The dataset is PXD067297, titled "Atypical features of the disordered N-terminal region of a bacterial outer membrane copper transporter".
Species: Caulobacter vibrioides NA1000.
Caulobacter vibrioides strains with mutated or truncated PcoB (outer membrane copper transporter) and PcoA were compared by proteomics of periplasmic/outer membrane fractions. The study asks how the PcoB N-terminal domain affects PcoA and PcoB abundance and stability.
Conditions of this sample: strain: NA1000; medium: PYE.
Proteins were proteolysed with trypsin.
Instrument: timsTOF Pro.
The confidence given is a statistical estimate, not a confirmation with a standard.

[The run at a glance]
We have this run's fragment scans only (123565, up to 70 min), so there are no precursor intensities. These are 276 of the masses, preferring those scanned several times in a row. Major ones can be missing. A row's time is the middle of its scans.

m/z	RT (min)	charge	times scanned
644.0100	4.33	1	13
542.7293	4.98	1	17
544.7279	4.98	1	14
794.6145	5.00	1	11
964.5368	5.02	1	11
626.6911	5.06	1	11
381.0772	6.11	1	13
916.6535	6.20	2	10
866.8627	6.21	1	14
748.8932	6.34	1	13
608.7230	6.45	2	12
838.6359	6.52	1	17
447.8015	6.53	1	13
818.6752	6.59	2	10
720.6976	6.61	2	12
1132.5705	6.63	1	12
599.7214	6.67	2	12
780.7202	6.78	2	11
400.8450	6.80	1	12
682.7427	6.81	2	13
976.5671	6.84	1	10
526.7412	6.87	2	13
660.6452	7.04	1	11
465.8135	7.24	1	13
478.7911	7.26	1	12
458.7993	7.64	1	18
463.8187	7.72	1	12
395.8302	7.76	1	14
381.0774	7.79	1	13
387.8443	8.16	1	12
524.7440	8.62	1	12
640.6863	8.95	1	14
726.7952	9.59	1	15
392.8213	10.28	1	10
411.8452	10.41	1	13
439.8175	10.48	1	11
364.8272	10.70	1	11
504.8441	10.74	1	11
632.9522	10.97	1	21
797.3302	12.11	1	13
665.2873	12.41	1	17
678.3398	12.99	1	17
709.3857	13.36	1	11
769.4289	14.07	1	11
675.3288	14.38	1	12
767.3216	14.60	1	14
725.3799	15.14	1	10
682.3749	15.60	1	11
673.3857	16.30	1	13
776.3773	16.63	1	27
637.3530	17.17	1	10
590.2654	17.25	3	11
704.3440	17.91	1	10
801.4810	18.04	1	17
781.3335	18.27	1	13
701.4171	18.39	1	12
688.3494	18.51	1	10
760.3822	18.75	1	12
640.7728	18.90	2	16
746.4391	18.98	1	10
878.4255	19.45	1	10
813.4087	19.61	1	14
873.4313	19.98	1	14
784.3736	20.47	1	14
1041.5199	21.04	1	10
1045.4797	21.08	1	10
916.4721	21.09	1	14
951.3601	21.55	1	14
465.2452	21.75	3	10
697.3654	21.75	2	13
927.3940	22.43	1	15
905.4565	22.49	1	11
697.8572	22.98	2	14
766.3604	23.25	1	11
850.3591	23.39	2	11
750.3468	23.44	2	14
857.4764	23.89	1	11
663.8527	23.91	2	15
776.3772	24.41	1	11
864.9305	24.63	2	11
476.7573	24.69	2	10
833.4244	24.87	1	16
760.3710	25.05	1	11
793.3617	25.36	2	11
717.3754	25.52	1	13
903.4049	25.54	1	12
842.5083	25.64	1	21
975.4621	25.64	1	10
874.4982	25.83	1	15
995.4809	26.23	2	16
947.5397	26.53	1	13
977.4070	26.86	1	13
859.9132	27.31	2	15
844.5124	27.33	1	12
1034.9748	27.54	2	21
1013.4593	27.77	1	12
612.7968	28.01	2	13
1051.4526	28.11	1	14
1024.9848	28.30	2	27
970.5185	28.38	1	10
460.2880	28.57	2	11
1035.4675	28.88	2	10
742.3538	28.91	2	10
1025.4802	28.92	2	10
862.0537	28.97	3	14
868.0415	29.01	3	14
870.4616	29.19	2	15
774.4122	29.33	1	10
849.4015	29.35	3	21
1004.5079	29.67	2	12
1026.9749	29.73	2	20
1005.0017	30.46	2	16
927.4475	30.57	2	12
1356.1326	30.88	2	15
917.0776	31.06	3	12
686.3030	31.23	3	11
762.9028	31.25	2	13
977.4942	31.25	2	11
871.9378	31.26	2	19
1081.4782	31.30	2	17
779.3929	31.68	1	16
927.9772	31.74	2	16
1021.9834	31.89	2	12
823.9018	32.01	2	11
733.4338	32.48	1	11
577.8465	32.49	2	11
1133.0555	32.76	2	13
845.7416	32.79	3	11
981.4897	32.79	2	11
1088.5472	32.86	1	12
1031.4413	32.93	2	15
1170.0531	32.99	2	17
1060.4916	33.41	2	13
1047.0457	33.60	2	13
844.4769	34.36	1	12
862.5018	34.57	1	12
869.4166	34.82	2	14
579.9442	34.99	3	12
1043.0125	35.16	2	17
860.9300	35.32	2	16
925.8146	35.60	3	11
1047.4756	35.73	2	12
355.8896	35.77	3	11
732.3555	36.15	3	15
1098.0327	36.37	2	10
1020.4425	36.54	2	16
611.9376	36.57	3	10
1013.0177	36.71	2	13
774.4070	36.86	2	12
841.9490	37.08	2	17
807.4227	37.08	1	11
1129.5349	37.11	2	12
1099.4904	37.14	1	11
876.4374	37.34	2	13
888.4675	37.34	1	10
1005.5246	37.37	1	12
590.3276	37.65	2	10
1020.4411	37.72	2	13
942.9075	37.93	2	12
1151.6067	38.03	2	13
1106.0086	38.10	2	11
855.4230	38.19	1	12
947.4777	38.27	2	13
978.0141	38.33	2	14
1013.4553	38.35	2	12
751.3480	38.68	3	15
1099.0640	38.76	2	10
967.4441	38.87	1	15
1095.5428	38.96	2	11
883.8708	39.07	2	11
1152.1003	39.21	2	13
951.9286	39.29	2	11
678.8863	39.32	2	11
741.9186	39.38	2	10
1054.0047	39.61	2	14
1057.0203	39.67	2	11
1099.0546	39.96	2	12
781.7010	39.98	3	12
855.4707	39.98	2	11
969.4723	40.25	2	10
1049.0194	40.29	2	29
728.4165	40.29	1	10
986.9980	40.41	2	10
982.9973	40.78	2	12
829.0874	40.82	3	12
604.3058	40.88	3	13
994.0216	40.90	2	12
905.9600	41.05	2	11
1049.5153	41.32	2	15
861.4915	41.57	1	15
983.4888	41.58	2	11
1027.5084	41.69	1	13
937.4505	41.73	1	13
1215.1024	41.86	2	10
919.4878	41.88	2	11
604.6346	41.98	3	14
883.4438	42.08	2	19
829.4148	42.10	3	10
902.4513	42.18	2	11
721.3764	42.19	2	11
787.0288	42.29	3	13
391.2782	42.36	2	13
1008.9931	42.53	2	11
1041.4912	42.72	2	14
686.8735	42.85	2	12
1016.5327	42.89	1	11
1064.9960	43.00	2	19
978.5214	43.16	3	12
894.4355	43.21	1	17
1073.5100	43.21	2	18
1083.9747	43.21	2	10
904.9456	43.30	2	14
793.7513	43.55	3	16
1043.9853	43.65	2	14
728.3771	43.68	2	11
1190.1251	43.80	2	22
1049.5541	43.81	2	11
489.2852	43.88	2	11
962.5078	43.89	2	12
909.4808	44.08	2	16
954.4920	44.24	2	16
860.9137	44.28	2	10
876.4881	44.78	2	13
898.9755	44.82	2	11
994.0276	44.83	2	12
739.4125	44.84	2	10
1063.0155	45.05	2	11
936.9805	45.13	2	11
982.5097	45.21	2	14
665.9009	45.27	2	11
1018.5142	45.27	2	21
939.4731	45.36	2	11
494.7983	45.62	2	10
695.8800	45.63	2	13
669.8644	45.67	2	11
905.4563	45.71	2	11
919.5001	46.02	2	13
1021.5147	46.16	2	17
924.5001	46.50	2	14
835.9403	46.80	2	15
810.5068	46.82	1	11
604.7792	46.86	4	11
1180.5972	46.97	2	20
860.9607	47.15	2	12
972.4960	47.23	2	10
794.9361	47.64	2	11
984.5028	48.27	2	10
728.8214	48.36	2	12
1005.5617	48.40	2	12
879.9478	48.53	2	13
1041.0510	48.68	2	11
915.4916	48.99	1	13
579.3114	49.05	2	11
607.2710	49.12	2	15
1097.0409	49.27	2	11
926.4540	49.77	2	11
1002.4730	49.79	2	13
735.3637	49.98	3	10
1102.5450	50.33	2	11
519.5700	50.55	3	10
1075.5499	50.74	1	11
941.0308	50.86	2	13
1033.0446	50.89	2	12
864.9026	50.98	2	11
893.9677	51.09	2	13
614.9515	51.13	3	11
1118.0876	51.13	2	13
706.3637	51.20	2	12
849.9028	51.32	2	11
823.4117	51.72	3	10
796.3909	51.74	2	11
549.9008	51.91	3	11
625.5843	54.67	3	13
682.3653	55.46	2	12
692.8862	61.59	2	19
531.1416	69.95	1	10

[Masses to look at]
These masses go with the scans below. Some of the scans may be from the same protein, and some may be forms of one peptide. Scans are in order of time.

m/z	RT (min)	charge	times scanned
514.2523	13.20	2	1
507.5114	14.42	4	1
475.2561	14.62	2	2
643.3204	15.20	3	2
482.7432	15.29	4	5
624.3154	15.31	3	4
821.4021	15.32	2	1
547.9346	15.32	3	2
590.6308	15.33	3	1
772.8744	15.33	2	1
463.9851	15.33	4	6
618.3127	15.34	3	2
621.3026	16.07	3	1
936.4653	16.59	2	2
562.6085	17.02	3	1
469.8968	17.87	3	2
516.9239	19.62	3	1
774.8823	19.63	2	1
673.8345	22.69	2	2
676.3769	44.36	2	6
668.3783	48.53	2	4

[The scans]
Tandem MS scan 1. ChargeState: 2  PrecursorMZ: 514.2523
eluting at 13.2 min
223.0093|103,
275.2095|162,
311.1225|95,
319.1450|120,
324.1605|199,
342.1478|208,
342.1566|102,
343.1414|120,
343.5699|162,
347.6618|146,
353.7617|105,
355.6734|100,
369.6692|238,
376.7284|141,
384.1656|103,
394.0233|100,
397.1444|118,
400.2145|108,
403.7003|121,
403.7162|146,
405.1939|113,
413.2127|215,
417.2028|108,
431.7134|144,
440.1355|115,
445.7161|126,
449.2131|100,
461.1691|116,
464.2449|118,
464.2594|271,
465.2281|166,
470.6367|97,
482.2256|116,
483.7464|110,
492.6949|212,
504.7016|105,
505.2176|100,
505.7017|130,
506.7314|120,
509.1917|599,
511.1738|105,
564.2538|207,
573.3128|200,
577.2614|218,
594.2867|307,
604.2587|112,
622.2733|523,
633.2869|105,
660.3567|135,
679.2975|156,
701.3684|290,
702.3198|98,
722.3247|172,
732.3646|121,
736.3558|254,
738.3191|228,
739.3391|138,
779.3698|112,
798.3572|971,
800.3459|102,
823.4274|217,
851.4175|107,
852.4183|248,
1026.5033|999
Putative peptide: TKPHC(+57.02)NIGT (probable, 95%)
Ions assigned: 798.3572 -> y7, 464.2594 -> b4, 369.6692 -> b6++, 823.4274 -> a7, 342.1478 -> y6-H2O++, 564.2538 -> y5, 445.7161 -> b8-H2O++, 417.2028 -> b7-H2O++, 851.4175 -> b7

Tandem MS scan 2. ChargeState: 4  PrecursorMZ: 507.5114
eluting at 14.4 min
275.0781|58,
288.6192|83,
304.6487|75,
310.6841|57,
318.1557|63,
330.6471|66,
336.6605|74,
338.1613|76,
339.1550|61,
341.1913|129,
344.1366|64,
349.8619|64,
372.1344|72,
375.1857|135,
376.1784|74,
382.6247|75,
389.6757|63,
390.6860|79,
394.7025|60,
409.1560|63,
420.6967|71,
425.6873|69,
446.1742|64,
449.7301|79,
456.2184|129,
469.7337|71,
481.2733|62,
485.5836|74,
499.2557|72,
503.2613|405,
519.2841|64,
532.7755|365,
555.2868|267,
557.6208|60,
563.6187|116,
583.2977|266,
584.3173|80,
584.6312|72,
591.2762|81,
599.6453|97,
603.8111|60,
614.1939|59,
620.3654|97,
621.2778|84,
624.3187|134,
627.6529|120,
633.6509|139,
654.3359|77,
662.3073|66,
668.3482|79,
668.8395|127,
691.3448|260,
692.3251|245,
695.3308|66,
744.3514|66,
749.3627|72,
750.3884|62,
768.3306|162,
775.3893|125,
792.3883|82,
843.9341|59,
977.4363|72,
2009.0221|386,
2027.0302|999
Putative peptide: RTKPHC(+57.02)NIGTIGHVDHGK (secure, 99%)
Ions assigned: 2027.0302 -> p, 503.2613 -> p-NH3++++, 532.7755 -> b9++, 555.2868 -> y5, 583.2977 -> b10++, 375.1857 -> y7++, 624.3187 -> y12++, 341.1913 -> y3, 456.2184 -> y4, 627.6529 -> b17+++, 620.3654 -> b5, 668.3482 -> b12++, 338.1613 -> y6-NH3++, 749.3627 -> y7, 695.3308 -> y13-H2O++, 843.9341 -> b15++, 310.6841 -> b5++

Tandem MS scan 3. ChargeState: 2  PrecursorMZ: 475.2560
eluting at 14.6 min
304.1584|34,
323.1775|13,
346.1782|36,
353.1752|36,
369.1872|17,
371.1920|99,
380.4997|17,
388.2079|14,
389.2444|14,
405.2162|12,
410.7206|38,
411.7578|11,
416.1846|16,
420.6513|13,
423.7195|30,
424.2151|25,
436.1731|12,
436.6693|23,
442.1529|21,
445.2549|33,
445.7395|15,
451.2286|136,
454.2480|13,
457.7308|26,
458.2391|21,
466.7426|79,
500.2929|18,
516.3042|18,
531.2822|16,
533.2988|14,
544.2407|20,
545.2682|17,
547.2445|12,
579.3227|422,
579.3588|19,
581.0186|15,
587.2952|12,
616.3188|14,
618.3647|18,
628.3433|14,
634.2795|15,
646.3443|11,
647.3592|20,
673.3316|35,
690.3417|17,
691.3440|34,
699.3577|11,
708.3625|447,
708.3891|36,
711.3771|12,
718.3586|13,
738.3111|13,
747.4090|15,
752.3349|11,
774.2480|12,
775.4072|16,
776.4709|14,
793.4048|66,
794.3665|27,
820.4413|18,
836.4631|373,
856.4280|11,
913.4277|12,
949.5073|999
Putative peptide: (+42.01)-AKEKFER (secure, 98%)
Ions assigned: 949.5073 -> p, 708.3625 -> y5, 579.3227 -> y4, 836.4631 -> y6, 451.2286 -> y3, 371.1920 -> b3, 466.7426 -> p-NH3++, 346.1782 -> y5-NH3++, 353.1752 -> b3-H2O, 304.1584 -> y2, 691.3440 -> y5-NH3, 775.4072 -> b6, 388.2079 -> b6++, 628.3433 -> b5-H2O, 646.3443 -> b5

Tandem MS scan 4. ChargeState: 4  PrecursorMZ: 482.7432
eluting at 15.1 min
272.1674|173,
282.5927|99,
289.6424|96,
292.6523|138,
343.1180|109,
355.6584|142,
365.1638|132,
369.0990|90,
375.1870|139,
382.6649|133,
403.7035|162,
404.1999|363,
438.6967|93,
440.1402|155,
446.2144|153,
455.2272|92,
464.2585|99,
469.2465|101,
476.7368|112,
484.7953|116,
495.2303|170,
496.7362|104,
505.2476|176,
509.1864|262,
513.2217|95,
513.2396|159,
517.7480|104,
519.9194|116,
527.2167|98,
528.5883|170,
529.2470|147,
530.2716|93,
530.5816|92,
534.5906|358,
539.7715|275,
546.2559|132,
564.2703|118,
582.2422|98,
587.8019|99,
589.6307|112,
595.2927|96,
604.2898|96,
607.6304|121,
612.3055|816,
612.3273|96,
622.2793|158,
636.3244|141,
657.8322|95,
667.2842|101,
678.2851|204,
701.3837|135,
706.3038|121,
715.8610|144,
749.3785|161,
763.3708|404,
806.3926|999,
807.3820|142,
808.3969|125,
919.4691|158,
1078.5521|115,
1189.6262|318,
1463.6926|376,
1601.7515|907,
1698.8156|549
Putative peptide: TKPHC(+57.02)NIGTIGHVDH(+57.02)GK (uncertain, 45%); or TKPHC(+57.02)NIGTIGHVDHGK(+57.02) (outside chance, 25%); or TKPHC(+57.02)NIGTIGHVD(+57.02)HGK (outside chance, 5%)
These differ only in where the modification sits.
Ions assigned, taking the likeliest candidate: 806.3926 -> y7, 1601.7515 -> y14, 612.3055 -> y5, 1698.8156 -> y15, 534.5906 -> y14+++, 505.2476 -> b9++, 495.2303 -> y4-H2O, 403.7035 -> y7++, 749.3785 -> y6, 513.2396 -> y4, 622.2793 -> internal PHC(+57.02)NI, 919.4691 -> y8, 446.2144 -> b8-NH3++, 375.1870 -> y6++, 496.7362 -> b9-NH3++, 464.2585 -> b4, 595.2927 -> y5-NH3, 530.2716 -> y10-H2O++

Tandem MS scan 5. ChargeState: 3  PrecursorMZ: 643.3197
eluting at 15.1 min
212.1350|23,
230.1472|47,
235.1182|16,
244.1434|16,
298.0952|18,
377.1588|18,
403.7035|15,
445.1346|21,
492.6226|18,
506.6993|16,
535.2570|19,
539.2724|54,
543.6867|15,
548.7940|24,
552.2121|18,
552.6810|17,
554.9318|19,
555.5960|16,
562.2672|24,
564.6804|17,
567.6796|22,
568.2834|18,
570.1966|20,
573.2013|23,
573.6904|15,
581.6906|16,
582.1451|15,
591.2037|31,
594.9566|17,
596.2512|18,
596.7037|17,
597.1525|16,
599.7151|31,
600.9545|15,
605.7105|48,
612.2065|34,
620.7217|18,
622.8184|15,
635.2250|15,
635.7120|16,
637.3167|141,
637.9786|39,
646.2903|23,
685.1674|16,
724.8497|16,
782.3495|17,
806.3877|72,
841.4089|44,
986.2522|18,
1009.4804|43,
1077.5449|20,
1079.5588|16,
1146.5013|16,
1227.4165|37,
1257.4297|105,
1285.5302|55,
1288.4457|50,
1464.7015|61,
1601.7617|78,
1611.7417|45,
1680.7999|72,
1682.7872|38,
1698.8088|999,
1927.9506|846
Putative peptide: TKPHC(+57.02)NIGTIGH(+57.02)VDHGK (outside chance, 15%); or TKPHC(+57.02)NIGTIGHVDH(+57.02)GK (outside chance, 15%); or TKPHC(+57.02)NIGTIGHVDHGK(+57.02) (outside chance, 5%)
These differ only in where the modification sits.
Ions assigned, taking the likeliest candidate: 1698.8088 -> y15, 1927.9506 -> p, 637.3167 -> p-H2O+++, 1601.7617 -> y14, 806.3877 -> y7, 1680.7999 -> y15-H2O, 1464.7015 -> y13, 539.2724 -> y10++, 230.1472 -> b2, 841.4089 -> y15-NH3++, 1009.4804 -> b9, 1077.5449 -> y10, 298.0952 -> internal HC(+57.02), 235.1182 -> internal PH, 403.7035 -> y7++

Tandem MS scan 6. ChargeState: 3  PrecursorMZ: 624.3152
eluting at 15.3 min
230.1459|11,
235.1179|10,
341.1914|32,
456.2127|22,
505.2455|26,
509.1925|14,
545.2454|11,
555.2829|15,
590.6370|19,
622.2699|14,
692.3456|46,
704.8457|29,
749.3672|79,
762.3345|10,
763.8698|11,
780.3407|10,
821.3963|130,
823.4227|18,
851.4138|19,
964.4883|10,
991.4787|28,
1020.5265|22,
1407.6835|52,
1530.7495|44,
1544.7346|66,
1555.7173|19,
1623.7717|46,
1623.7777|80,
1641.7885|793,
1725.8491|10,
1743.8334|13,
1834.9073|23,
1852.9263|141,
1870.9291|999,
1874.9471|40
Compared with scan 2, the neutral mass is about 156.09 Da lighter. Shared peaks include scan 2's y3, y4, y5 and y7. Shifted by that mass, divided by the ion's charge: that scan's b10++ to 505.2455 (b9++ here).
Putative peptide: TKPHC(+57.02)NIGTIGHVDHGK (secure, 99%)
Ions assigned: 1870.9291 -> p, 1641.7885 -> y15, 821.3963 -> y15++, 1623.7777 -> y15-H2O, 749.3672 -> y7, 1544.7346 -> y14, 1407.6835 -> y13, 692.3456 -> y6, 1530.7495 -> b14, 341.1914 -> y3, 991.4787 -> b9-H2O, 505.2455 -> b9++, 1020.5265 -> y10, 456.2127 -> y4, 851.4138 -> b7, 823.4227 -> a7, 555.2829 -> y5, 509.1925 -> internal PHC(+57.02)N, 622.2699 -> internal PHC(+57.02)NI, 230.1459 -> b2, 763.8698 -> y14-H2O++, 235.1179 -> internal PH

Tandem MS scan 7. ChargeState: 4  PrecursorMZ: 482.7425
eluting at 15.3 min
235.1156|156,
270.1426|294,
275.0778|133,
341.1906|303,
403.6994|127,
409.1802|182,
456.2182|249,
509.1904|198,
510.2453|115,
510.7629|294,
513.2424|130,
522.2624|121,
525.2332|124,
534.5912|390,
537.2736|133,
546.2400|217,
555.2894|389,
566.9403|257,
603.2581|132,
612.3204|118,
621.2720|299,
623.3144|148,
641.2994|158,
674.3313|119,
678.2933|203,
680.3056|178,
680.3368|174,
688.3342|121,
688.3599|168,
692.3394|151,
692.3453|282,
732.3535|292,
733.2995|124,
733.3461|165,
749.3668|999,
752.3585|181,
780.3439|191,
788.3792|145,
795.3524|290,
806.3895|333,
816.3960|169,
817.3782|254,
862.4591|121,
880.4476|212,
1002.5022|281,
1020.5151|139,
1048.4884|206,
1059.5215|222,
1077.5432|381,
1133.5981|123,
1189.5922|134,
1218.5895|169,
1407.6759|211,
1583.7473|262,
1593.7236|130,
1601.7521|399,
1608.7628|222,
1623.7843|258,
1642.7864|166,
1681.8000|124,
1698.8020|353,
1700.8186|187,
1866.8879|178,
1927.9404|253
Relative to scan 6, this peptide measures about 57.02 Da heavier. Recurring here: scan 6's y3, y4, y5, y6, y7, y10 and y13.
Putative peptide: TK(+57.02)PHC(+57.02)NIGTIGHVDHGK (favoured, 75%); or TKPH(+57.02)C(+57.02)NIGTIGHVDHGK (outside chance, 10%)
These differ only in where the modification sits.
Ions assigned, taking the likeliest candidate: 749.3668 -> y7, 555.2894 -> y5, 341.1906 -> y3, 270.1426 -> b2-NH3, 510.7629 -> y10++, 795.3524 -> b6, 692.3453 -> y6, 1002.5022 -> y10-H2O, 1623.7843 -> y15-H2O, 1927.9404 -> p, 456.2182 -> y4, 1407.6759 -> y13, 1048.4884 -> b9-H2O, 509.1904 -> internal PHC(+57.02)N, 409.1802 -> internal GHVD, 1218.5895 -> b11-H2O, 1020.5151 -> y10, 537.2736 -> y5-H2O, 1133.5981 -> y11, 862.4591 -> y8, 674.3313 -> y6-H2O

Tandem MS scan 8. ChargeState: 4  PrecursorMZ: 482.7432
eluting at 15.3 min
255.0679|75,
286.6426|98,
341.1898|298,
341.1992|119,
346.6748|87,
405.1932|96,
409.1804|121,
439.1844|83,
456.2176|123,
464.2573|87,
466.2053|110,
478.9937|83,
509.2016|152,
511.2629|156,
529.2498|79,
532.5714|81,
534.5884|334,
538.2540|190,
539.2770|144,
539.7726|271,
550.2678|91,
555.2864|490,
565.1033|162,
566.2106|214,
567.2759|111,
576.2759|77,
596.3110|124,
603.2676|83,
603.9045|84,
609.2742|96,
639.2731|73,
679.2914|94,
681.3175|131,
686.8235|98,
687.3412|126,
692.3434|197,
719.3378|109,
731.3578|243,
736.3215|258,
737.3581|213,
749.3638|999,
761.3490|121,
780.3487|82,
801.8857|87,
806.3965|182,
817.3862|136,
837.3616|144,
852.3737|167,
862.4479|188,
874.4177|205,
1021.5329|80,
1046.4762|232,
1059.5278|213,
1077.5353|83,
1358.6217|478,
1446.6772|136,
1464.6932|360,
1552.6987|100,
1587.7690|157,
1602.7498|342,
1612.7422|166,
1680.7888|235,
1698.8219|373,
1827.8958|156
Putative peptide: unidentified

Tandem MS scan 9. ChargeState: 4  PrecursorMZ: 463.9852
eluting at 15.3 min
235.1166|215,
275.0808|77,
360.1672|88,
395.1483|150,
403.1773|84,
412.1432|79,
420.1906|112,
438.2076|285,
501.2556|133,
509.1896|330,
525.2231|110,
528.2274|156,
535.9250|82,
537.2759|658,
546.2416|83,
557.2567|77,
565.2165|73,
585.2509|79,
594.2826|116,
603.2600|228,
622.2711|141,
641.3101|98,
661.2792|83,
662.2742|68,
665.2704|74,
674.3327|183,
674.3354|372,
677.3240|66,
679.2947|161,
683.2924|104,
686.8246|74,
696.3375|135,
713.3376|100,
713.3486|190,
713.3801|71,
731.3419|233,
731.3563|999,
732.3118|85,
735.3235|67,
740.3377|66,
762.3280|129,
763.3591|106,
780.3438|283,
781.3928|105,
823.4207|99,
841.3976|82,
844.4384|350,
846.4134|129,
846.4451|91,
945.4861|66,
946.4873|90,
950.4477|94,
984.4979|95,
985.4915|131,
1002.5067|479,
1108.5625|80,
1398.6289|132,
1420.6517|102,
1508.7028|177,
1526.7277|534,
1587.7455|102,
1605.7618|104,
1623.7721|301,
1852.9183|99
Against scan 6, this peptide measures about 18.01 Da lighter. Moved by the same mass: that scan's y4 to 438.2076, y5 to 537.2759, y6 to 674.3354, y7 to 731.3563, y10 to 1002.5067.
Putative peptide: TKPHC(+57.02)NIGTIGHVD(-18.01)HGK (probable, 85%)
Ions assigned: 731.3563 -> y7, 537.2759 -> y5, 1526.7277 -> y14, 1002.5067 -> y10, 674.3354 -> y6, 844.4384 -> y8, 509.1896 -> internal PHC(+57.02)N, 1623.7721 -> y15, 438.2076 -> y4, 235.1166 -> internal PH, 713.3486 -> y7-H2O, 1508.7028 -> y14-H2O, 679.2947 -> internal PHC(+57.02)NIG, 395.1483 -> internal PHC(+57.02), 622.2711 -> internal PHC(+57.02)NI, 525.2231 -> internal HC(+57.02)NI, 1605.7618 -> y15-H2O, 1852.9183 -> p, 984.4979 -> y10-H2O, 275.0808 -> internal C(+57.02)N, 686.8246 -> y13-NH3++, 945.4861 -> y9

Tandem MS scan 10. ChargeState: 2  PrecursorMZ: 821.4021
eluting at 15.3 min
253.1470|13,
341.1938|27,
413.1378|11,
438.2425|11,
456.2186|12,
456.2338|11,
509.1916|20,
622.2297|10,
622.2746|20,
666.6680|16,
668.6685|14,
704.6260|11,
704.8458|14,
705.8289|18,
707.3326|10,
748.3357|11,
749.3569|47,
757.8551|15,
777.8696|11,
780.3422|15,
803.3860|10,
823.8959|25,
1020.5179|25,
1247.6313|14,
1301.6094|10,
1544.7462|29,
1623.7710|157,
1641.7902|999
Compared with scan 6, the neutral mass is about 229.13 Da lighter. Shared peaks include scan 6's y3, y4, y7, y10 and y14. Moved by the same mass: that scan's b7 to 622.2746 (b5 here), b14 to 1301.6094 (b12 here).
Putative peptide: PHC(+57.02)NIGTIGHVDHGK (probable, 90%)
Ions assigned: 1641.7902 -> p, 749.3569 -> y7, 1544.7462 -> y14, 341.1938 -> y3, 1020.5179 -> y10, 622.2746 -> b5, 509.1916 -> b4, 780.3422 -> b7, 1247.6313 -> y12, 456.2186 -> y4, 748.3357 -> b14++, 1301.6094 -> b12

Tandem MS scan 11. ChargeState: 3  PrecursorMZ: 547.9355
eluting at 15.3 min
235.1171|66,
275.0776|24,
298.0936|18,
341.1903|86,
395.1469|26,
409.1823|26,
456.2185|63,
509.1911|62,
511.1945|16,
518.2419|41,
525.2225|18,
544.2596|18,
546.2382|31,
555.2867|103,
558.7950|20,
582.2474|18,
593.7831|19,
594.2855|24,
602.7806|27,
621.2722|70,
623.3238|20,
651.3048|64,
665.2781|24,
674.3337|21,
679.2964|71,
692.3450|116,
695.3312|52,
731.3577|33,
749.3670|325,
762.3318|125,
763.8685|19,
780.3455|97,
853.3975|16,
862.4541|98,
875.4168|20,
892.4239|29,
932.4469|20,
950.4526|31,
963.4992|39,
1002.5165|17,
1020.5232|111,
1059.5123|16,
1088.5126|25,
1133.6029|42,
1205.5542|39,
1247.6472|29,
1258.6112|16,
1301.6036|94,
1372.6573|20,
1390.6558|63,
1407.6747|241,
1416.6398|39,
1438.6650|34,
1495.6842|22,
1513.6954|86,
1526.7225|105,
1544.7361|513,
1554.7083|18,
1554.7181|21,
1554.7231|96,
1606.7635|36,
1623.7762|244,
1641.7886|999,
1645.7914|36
Same neutral mass as scan 10, at another charge and at about the same time. Shared peaks include scan 10's b7, b12, y3, y4, y7, y10, y12 and y14.
Putative peptide: PHC(+57.02)NIGTIGHVDHGK (secure, 99%)
Ions assigned: 1641.7886 -> p, 1544.7361 -> y14, 749.3670 -> y7, 1407.6747 -> y13, 762.3318 -> b7-H2O, 692.3450 -> y6, 1020.5232 -> y10, 1526.7225 -> y14-H2O, 555.2867 -> y5, 862.4541 -> y8, 780.3455 -> b7, 1301.6036 -> b12, 341.1903 -> y3, 679.2964 -> b6, 235.1171 -> b2, 651.3048 -> b12++, 456.2185 -> y4, 1390.6558 -> y13-NH3, 509.1911 -> b4, 695.3312 -> y13-H2O++, 1133.6029 -> y11, 963.4992 -> y9, 1438.6650 -> b13, 731.3577 -> y7-H2O, 950.4526 -> b9, 1247.6472 -> y12, 409.1823 -> internal GHVD, 395.1469 -> b3, 275.0776 -> internal C(+57.02)N, 1495.6842 -> b14, 674.3337 -> y6-H2O, 875.4168 -> b8-H2O, 932.4469 -> b9-H2O, 558.7950 -> y11-NH3++, 763.8685 -> y14-H2O++, 298.0936 -> internal HC(+57.02), 525.2225 -> internal HC(+57.02)NI, 544.2596 -> b10++, 1002.5165 -> y10-H2O

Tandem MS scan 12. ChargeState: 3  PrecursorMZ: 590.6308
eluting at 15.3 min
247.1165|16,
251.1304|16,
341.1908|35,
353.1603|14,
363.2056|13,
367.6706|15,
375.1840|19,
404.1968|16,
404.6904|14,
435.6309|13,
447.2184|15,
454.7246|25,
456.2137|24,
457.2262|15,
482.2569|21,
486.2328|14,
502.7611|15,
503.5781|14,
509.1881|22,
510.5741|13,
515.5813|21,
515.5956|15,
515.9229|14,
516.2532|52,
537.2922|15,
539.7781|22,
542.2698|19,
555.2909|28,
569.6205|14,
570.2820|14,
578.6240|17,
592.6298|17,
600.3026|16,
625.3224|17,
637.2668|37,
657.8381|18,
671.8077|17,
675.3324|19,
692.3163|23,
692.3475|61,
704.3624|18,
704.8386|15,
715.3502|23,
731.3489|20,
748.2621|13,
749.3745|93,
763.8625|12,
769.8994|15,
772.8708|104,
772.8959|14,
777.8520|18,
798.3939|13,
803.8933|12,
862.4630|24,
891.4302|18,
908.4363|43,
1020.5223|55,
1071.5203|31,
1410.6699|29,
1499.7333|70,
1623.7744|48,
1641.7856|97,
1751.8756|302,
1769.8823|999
Against scan 6, this peptide measures about 101.05 Da lighter. Shared peaks include scan 6's y3, y4, y5, y6, y7, y10 and y15. Shifted by that mass, divided by the ion's charge: that scan's b9++ to 454.7246 (b8++ here).
Putative peptide: KPHC(+57.02)NIGTIGHVDHGK (secure, 99%)
Ions assigned: 1769.8823 -> p, 772.8708 -> y14++, 1641.7856 -> y15, 749.3745 -> y7, 692.3475 -> y6, 1020.5223 -> y10, 1623.7744 -> b15, 908.4363 -> b8, 341.1908 -> y3, 555.2909 -> y5, 454.7246 -> b8++, 456.2137 -> y4, 862.4630 -> y8, 715.3502 -> b13++, 509.1881 -> internal PHC(+57.02)N, 539.7781 -> b10++, 515.5813 -> y14+++, 482.2569 -> y9++, 731.3489 -> y7-H2O, 375.1840 -> y7++, 675.3324 -> y6-NH3, 891.4302 -> b8-NH3, 657.8381 -> b12++, 404.1968 -> b7++, 502.7611 -> b9-NH3++, 803.8933 -> b15-NH3++, 763.8625 -> y14-H2O++

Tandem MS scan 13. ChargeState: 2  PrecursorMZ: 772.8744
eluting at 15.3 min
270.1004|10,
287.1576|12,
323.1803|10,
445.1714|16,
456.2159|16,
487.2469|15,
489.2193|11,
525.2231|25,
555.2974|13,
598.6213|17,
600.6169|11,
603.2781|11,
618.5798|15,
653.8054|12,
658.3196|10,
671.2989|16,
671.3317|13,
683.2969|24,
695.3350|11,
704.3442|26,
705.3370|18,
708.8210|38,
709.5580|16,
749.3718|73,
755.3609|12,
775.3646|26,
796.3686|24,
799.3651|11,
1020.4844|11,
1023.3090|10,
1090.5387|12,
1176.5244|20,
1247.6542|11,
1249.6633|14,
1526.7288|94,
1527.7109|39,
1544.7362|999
Relative to scan 11, this peptide measures about 97.05 Da lighter. The peaks in common include that scan's y4, y5, y7 and y12. Moved by the same mass: that scan's b7 to 683.2969 (b6 here).
Putative peptide: HC(+57.02)NIGTIGHVDHGK (probable, 90%)
Ions assigned: 1544.7362 -> p, 749.3718 -> y7, 704.3442 -> y13++, 525.2231 -> b4, 796.3686 -> b7, 683.2969 -> b6, 456.2159 -> y4, 671.2989 -> b12++, 555.2974 -> y5, 695.3350 -> y13-H2O++, 1247.6542 -> y12, 270.1004 -> a2, 323.1803 -> y3-H2O

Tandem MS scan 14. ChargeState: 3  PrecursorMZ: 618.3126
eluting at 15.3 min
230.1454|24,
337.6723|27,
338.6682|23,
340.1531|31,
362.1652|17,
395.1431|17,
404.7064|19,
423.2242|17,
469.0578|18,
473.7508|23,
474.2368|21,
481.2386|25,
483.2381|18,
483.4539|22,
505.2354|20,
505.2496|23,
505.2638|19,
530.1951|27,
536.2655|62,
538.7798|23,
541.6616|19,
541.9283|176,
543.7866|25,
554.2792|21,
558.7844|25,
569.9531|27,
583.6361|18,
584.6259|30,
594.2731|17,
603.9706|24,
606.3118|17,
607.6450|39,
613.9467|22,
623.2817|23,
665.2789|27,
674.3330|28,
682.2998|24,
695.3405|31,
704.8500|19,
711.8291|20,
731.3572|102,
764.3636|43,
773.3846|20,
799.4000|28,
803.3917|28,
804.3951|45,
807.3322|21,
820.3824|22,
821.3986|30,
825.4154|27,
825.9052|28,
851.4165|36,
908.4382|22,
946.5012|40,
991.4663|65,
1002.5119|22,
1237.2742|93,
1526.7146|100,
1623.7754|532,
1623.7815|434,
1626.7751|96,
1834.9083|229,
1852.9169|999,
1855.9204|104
The same neutral mass as scan 9, in a different charge state and at about the same time. The peaks in common include scan 9's y6, y7, y10, y14 and y15.
Putative peptide: TKPHC(+57.02)NIGTIGHVD(-18.01)HGK (favoured, 75%)
Ions assigned: 1852.9169 -> p, 1623.7815 -> y15, 541.9283 -> y15+++, 731.3572 -> y7, 1526.7146 -> y14, 991.4663 -> b9-H2O, 851.4165 -> b7, 695.3405 -> y13++, 584.6259 -> y16+++, 674.3330 -> y6, 803.3917 -> y15-H2O++, 825.4154 -> b15++, 337.6723 -> y6++, 230.1454 -> b2, 505.2496 -> b9++, 1002.5119 -> y10, 908.4382 -> b8, 606.3118 -> y12-H2O++

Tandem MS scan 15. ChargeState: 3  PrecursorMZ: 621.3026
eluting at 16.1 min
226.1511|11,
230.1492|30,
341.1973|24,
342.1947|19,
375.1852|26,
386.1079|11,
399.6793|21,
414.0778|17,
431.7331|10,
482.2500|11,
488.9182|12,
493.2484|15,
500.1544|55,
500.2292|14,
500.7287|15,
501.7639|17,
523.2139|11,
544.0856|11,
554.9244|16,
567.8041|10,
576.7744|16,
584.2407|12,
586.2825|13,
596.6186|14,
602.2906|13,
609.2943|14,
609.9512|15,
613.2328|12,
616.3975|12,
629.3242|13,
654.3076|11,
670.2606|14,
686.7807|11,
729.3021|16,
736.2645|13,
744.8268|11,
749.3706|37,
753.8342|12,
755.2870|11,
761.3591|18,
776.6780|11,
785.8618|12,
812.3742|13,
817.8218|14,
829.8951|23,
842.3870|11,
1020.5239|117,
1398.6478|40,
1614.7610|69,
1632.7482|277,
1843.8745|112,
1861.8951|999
Compared with scan 6, this peptide measures about 9.04 Da lighter. Shared peaks include that scan's b2, y3, y7 and y10. Shifted by that mass, divided by the ion's charge: scan 6's b7 to 842.3870, b9++ to 500.7287, y13 to 1398.6478, y15 to 1632.7482.
Putative peptide: TKPHC(+47.98)NIGTIGHVDHGK (probable, 85%)
Ions assigned: 1861.8951 -> p, 1632.7482 -> y15, 1020.5239 -> y10, 1614.7610 -> y15-H2O, 500.1544 -> internal PHC(+47.98)N, 1398.6478 -> y13, 749.3706 -> y7, 230.1492 -> b2, 375.1852 -> y7++, 341.1973 -> y3, 829.8951 -> b15++, 761.3591 -> b14++, 501.7639 -> y10-H2O++, 729.3021 -> b6, 576.7744 -> b11-H2O++, 500.7287 -> b9++, 670.2606 -> internal PHC(+47.98)NIG, 654.3076 -> b12++, 482.2500 -> y9++, 842.3870 -> b7, 431.7331 -> y8++

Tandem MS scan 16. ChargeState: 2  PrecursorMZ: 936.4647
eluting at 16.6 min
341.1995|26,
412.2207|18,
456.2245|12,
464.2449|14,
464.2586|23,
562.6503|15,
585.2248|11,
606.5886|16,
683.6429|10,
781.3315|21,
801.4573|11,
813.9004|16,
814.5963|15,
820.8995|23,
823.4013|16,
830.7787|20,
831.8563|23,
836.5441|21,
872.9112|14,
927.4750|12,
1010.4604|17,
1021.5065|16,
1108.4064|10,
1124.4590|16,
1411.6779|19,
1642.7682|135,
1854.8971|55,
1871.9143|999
Putative peptide: none found

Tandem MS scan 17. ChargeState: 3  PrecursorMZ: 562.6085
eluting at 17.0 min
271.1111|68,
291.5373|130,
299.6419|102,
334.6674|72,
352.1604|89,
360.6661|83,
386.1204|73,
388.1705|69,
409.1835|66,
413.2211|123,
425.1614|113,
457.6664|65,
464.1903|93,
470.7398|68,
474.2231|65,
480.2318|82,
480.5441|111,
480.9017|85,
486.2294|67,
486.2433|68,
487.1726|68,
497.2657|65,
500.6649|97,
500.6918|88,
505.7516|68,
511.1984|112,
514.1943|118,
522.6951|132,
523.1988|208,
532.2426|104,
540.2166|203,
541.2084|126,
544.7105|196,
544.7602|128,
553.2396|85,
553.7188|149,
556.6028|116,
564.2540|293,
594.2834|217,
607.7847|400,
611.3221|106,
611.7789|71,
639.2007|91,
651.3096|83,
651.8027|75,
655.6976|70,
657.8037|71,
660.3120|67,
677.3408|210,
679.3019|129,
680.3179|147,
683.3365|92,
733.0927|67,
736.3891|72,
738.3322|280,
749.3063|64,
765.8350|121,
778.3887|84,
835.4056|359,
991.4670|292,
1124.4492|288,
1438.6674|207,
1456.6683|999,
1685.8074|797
Relative to scan 6, the neutral mass is about 185.12 Da lighter. Moved by the same mass: scan 6's y7 to 564.2540 (y5 here), y10 to 835.4056 (y8 here), y15 to 1456.6683 (y13 here).
Putative peptide: TKPHC(+57.02)NIGTIGHVDH (secure, 99%)
Ions assigned: 1456.6683 -> y13, 835.4056 -> y8, 564.2540 -> y5, 991.4670 -> b9-H2O, 738.3322 -> b6, 677.3408 -> y6, 1438.6674 -> y13-H2O, 680.3179 -> y12++, 679.3019 -> internal PHC(+57.02)NIG, 556.6028 -> p-H2O+++, 352.1604 -> y3-H2O, 778.3887 -> y7, 360.6661 -> b6-H2O++, 611.7789 -> y11++, 486.2294 -> y13+++, 409.1835 -> internal GHVD

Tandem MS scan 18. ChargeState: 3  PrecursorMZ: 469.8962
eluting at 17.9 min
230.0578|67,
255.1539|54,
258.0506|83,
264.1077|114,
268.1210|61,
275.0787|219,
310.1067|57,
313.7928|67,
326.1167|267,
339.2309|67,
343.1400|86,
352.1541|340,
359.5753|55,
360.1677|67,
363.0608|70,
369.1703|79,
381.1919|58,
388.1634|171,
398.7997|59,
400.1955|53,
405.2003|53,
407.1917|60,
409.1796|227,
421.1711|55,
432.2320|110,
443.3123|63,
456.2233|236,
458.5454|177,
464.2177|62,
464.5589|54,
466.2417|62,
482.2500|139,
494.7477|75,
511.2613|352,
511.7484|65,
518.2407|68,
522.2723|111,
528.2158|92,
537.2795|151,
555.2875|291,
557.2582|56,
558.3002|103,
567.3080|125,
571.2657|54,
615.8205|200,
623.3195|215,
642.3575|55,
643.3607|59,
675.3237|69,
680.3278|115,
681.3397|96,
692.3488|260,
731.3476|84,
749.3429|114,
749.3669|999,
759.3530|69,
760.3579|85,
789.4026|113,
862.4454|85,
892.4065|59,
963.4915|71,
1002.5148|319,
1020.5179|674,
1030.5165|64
Against scan 13, this peptide measures about 137.07 Da lighter. The peaks in common include that scan's y4, y5 and y7. Shifted by that mass: that scan's b4 to 388.1634 (b3 here).
Putative peptide: C(+57.02)NIGTIGHVDHGK (secure, 99%)
Ions assigned: 749.3669 -> y7, 1020.5179 -> y10, 1002.5148 -> y10-H2O, 555.2875 -> y5, 692.3488 -> y6, 456.2233 -> y4, 409.1796 -> internal GHVD, 275.0787 -> b2, 615.8205 -> y12-NH3++, 388.1634 -> b3, 537.2795 -> y5-H2O, 482.2500 -> y9++, 567.3080 -> y11++, 558.3002 -> y11-H2O++, 528.2158 -> b5-H2O, 862.4454 -> y8, 731.3476 -> y7-H2O, 258.0506 -> b2-NH3, 963.4915 -> y9, 675.3237 -> y6-NH3, 360.1677 -> a3, 464.2177 -> p-NH3+++

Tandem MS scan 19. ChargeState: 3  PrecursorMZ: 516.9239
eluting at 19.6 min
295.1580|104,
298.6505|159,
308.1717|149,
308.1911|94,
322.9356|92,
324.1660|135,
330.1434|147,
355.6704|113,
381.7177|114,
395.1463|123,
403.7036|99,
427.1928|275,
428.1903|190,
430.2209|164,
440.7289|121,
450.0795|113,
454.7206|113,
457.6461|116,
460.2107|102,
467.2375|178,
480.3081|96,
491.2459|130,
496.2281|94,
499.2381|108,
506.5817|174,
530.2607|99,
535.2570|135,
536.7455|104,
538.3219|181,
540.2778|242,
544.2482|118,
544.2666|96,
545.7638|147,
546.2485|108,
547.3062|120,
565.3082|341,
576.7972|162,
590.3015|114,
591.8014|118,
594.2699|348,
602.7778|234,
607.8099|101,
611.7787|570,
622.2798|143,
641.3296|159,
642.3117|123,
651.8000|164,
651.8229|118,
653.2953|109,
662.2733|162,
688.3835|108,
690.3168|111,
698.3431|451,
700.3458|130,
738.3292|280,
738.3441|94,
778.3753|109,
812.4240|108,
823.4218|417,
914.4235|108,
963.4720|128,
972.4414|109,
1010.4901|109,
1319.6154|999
Compared with scan 17, the neutral mass is about 137.05 Da lighter. The peaks in common include that scan's b6. Moved by the same mass, divided by the ion's charge: that scan's y5 to 427.1928 (y4 here), y6 to 540.2778 (y5 here), y7 to 641.3296 (y6 here), y8 to 698.3431 (y7 here), y12++ to 611.7787 (y11++ here).
Putative peptide: TKPHC(+57.02)NIGTIGHVD (secure, 99%)
Ions assigned: 1319.6154 -> y12, 611.7787 -> y11++, 698.3431 -> y7, 738.3292 -> b6, 427.1928 -> y4, 540.2778 -> y5, 602.7778 -> y11-H2O++, 651.8000 -> y12-NH3++, 641.3296 -> y6, 308.1717 -> internal IGH, 622.2798 -> internal PHC(+57.02)NI, 395.1463 -> internal PHC(+57.02), 590.3015 -> b11++, 454.7206 -> b8++

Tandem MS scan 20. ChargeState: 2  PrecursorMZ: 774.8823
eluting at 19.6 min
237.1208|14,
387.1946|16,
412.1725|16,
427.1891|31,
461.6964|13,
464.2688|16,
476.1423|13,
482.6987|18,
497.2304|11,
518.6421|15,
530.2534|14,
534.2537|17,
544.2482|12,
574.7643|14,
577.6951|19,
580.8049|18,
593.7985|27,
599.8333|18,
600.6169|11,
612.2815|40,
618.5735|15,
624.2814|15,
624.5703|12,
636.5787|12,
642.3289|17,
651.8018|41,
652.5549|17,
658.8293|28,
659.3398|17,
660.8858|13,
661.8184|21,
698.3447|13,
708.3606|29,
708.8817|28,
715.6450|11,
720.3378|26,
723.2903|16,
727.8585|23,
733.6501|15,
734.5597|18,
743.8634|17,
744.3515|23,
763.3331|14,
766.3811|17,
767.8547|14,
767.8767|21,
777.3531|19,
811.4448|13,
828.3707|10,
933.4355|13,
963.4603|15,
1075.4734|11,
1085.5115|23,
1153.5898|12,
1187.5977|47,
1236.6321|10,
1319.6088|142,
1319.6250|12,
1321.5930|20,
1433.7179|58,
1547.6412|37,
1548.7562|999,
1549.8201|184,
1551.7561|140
The same neutral mass as scan 19, in a different charge state and at about the same time. Recurring here: that scan's y4, y7 and y12.
Putative peptide: TKPHC(+57.02)NIGTIGHVD (secure, 99%)
Ions assigned: 1548.7562 -> p, 1319.6088 -> y12, 651.8018 -> y12-NH3++, 427.1891 -> y4, 708.3606 -> b13++, 658.8293 -> b12++, 720.3378 -> b6-H2O, 1085.5115 -> y10, 534.2537 -> y10-H2O++, 766.3811 -> p-NH3++, 464.2688 -> b4, 624.2814 -> b5, 698.3447 -> y7, 811.4448 -> y8

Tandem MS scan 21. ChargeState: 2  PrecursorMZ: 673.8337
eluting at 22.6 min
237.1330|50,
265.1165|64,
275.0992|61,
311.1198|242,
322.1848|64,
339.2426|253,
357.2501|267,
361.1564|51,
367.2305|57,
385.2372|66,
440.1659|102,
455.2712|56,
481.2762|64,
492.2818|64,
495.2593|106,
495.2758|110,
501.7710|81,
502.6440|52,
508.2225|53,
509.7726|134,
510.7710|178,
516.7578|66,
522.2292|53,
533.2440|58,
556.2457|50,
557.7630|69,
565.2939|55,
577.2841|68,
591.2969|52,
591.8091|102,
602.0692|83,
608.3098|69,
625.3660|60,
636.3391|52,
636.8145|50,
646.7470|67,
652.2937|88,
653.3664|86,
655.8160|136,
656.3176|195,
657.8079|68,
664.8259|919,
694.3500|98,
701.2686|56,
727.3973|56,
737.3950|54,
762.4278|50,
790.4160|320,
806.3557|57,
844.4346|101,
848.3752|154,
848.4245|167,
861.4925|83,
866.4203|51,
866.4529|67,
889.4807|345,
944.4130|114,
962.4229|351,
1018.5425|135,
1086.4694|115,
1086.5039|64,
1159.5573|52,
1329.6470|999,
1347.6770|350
Putative peptide: GITINTAHVEYE (favoured, 65%)
Ions assigned: 664.8259 -> p-H2O++, 962.4229 -> y8, 889.4807 -> b9-H2O, 790.4160 -> b8-H2O, 357.2501 -> a4, 311.1198 -> y2, 848.3752 -> y7, 1018.5425 -> b10-H2O, 509.7726 -> b10-H2O++, 944.4130 -> y8-H2O, 440.1659 -> y3, 653.3664 -> b7-H2O, 385.2372 -> b4, 481.2762 -> b5-H2O, 367.2305 -> b4-H2O, 591.2969 -> b11-H2O++, 636.8145 -> y11-NH3++

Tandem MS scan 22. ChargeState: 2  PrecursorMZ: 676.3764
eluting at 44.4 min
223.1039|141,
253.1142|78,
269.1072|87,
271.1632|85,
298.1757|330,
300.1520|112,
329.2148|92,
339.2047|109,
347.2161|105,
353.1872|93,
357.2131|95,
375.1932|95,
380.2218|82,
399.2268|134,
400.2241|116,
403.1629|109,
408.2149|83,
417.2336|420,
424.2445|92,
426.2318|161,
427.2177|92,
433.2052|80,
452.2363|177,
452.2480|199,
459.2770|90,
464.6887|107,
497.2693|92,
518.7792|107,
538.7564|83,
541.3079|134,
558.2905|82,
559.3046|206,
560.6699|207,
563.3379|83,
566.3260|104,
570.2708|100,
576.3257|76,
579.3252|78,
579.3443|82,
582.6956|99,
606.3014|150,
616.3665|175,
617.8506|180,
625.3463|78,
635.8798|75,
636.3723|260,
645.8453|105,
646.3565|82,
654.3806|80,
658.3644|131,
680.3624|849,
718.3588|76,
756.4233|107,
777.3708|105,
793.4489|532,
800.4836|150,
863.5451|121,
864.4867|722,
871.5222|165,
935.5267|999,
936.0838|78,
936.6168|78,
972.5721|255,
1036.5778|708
Putative peptide: TTLTAAITM(+15.99)TLAK (secure, 99%)
Ions assigned: 935.5267 -> y9, 680.3624 -> y6, 864.4867 -> y8, 1036.5778 -> y10, 793.4489 -> y7, 417.2336 -> b4, 298.1757 -> b3-H2O, 972.5721 -> y10-CH4SO, 559.3046 -> b6, 616.3665 -> y6-CH4SO, 871.5222 -> y9-CH4SO, 800.4836 -> y8-CH4SO, 399.2268 -> b4-H2O, 541.3079 -> b6-H2O, 518.7792 -> y10++, 566.3260 -> y11-H2O++, 357.2131 -> internal LTAA, 654.3806 -> b7-H2O, 579.3252 -> y5

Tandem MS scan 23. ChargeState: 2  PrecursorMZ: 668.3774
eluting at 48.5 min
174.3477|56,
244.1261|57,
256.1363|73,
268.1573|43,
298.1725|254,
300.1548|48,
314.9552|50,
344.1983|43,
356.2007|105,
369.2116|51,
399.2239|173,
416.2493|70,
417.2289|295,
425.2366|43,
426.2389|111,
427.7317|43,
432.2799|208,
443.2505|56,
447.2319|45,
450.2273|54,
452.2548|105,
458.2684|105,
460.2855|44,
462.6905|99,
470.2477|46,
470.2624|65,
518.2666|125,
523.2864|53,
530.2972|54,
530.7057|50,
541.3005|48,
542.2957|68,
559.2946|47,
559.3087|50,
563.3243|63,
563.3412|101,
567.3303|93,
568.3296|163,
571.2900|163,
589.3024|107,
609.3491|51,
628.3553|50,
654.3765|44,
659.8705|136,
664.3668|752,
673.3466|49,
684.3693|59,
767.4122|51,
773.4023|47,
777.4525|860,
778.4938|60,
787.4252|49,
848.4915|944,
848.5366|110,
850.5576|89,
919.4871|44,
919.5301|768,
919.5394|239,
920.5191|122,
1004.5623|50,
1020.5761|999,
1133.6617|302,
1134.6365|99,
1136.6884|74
Relative to scan 22, this peptide measures about 16.00 Da lighter. Shared peaks include that scan's b4 and b6. Shifted by that mass: that scan's y5 to 563.3243, y6 to 664.3668, y7 to 777.4525, y8 to 848.4915, y9 to 919.5301.
Putative peptide: TTLTAAITMTLAK (secure, 99%)
Ions assigned: 1020.5761 -> y10, 848.4915 -> y8, 777.4525 -> y7, 919.5301 -> y9, 664.3668 -> y6, 1133.6617 -> y11, 417.2289 -> b4, 298.1725 -> b3-H2O, 432.2799 -> y4, 399.2239 -> b4-H2O, 659.8705 -> p-NH3++, 567.3303 -> y11++, 470.2624 -> b5-H2O, 563.3243 -> y5, 609.3491 -> y12-NH3++, 559.3087 -> b6, 541.3005 -> b6-H2O, 654.3765 -> b7-H2O

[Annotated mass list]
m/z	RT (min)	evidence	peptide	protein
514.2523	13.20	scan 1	TKPHC(+57.02)NIGT	tufA
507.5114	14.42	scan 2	RTKPHC(+57.02)NIGTIGHVDHGK	tufA
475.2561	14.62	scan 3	(+42.01)-AKEKFER	tufA
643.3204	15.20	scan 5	TKPHC(+57.02)NIGTIGH(+57.02)VDHGK (only a guess)	tufA, if the peptide is right
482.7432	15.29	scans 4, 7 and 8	TK(+57.02)PHC(+57.02)NIGTIGHVDHGK (site uncertain)	tufA
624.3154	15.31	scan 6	TKPHC(+57.02)NIGTIGHVDHGK	tufA
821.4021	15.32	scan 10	PHC(+57.02)NIGTIGHVDHGK	tufA
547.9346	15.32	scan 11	PHC(+57.02)NIGTIGHVDHGK	tufA
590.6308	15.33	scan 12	KPHC(+57.02)NIGTIGHVDHGK	tufA
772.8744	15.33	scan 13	HC(+57.02)NIGTIGHVDHGK	tufA
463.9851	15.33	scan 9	TKPHC(+57.02)NIGTIGHVD(-18.01)HGK	tufA
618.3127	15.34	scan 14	TKPHC(+57.02)NIGTIGHVD(-18.01)HGK (uncertain)	tufA, if the peptide is right
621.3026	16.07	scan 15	TKPHC(+47.98)NIGTIGHVDHGK	tufA
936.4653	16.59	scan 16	no label	-
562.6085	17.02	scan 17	TKPHC(+57.02)NIGTIGHVDH	tufA
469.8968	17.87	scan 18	C(+57.02)NIGTIGHVDHGK	tufA
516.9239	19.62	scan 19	TKPHC(+57.02)NIGTIGHVD	tufA
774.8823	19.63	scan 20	TKPHC(+57.02)NIGTIGHVD	tufA
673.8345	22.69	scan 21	GITINTAHVEYE (uncertain)	tufA, if the peptide is right
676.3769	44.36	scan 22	TTLTAAITM(+15.99)TLAK	tufA
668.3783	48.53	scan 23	TTLTAAITMTLAK	tufA

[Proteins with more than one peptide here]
- Scans 1, 2, 3, 6, 7, 9, 10, 11, 12, 13, 15, 17, 18, 19, 20, 22 and 23: 11 peptides of Elongation factor Tu (tufA, Q99QM0). These scans cover residues 2-38 of its 396 residues. Scans 4, 5, 14 and 21 may belong here too.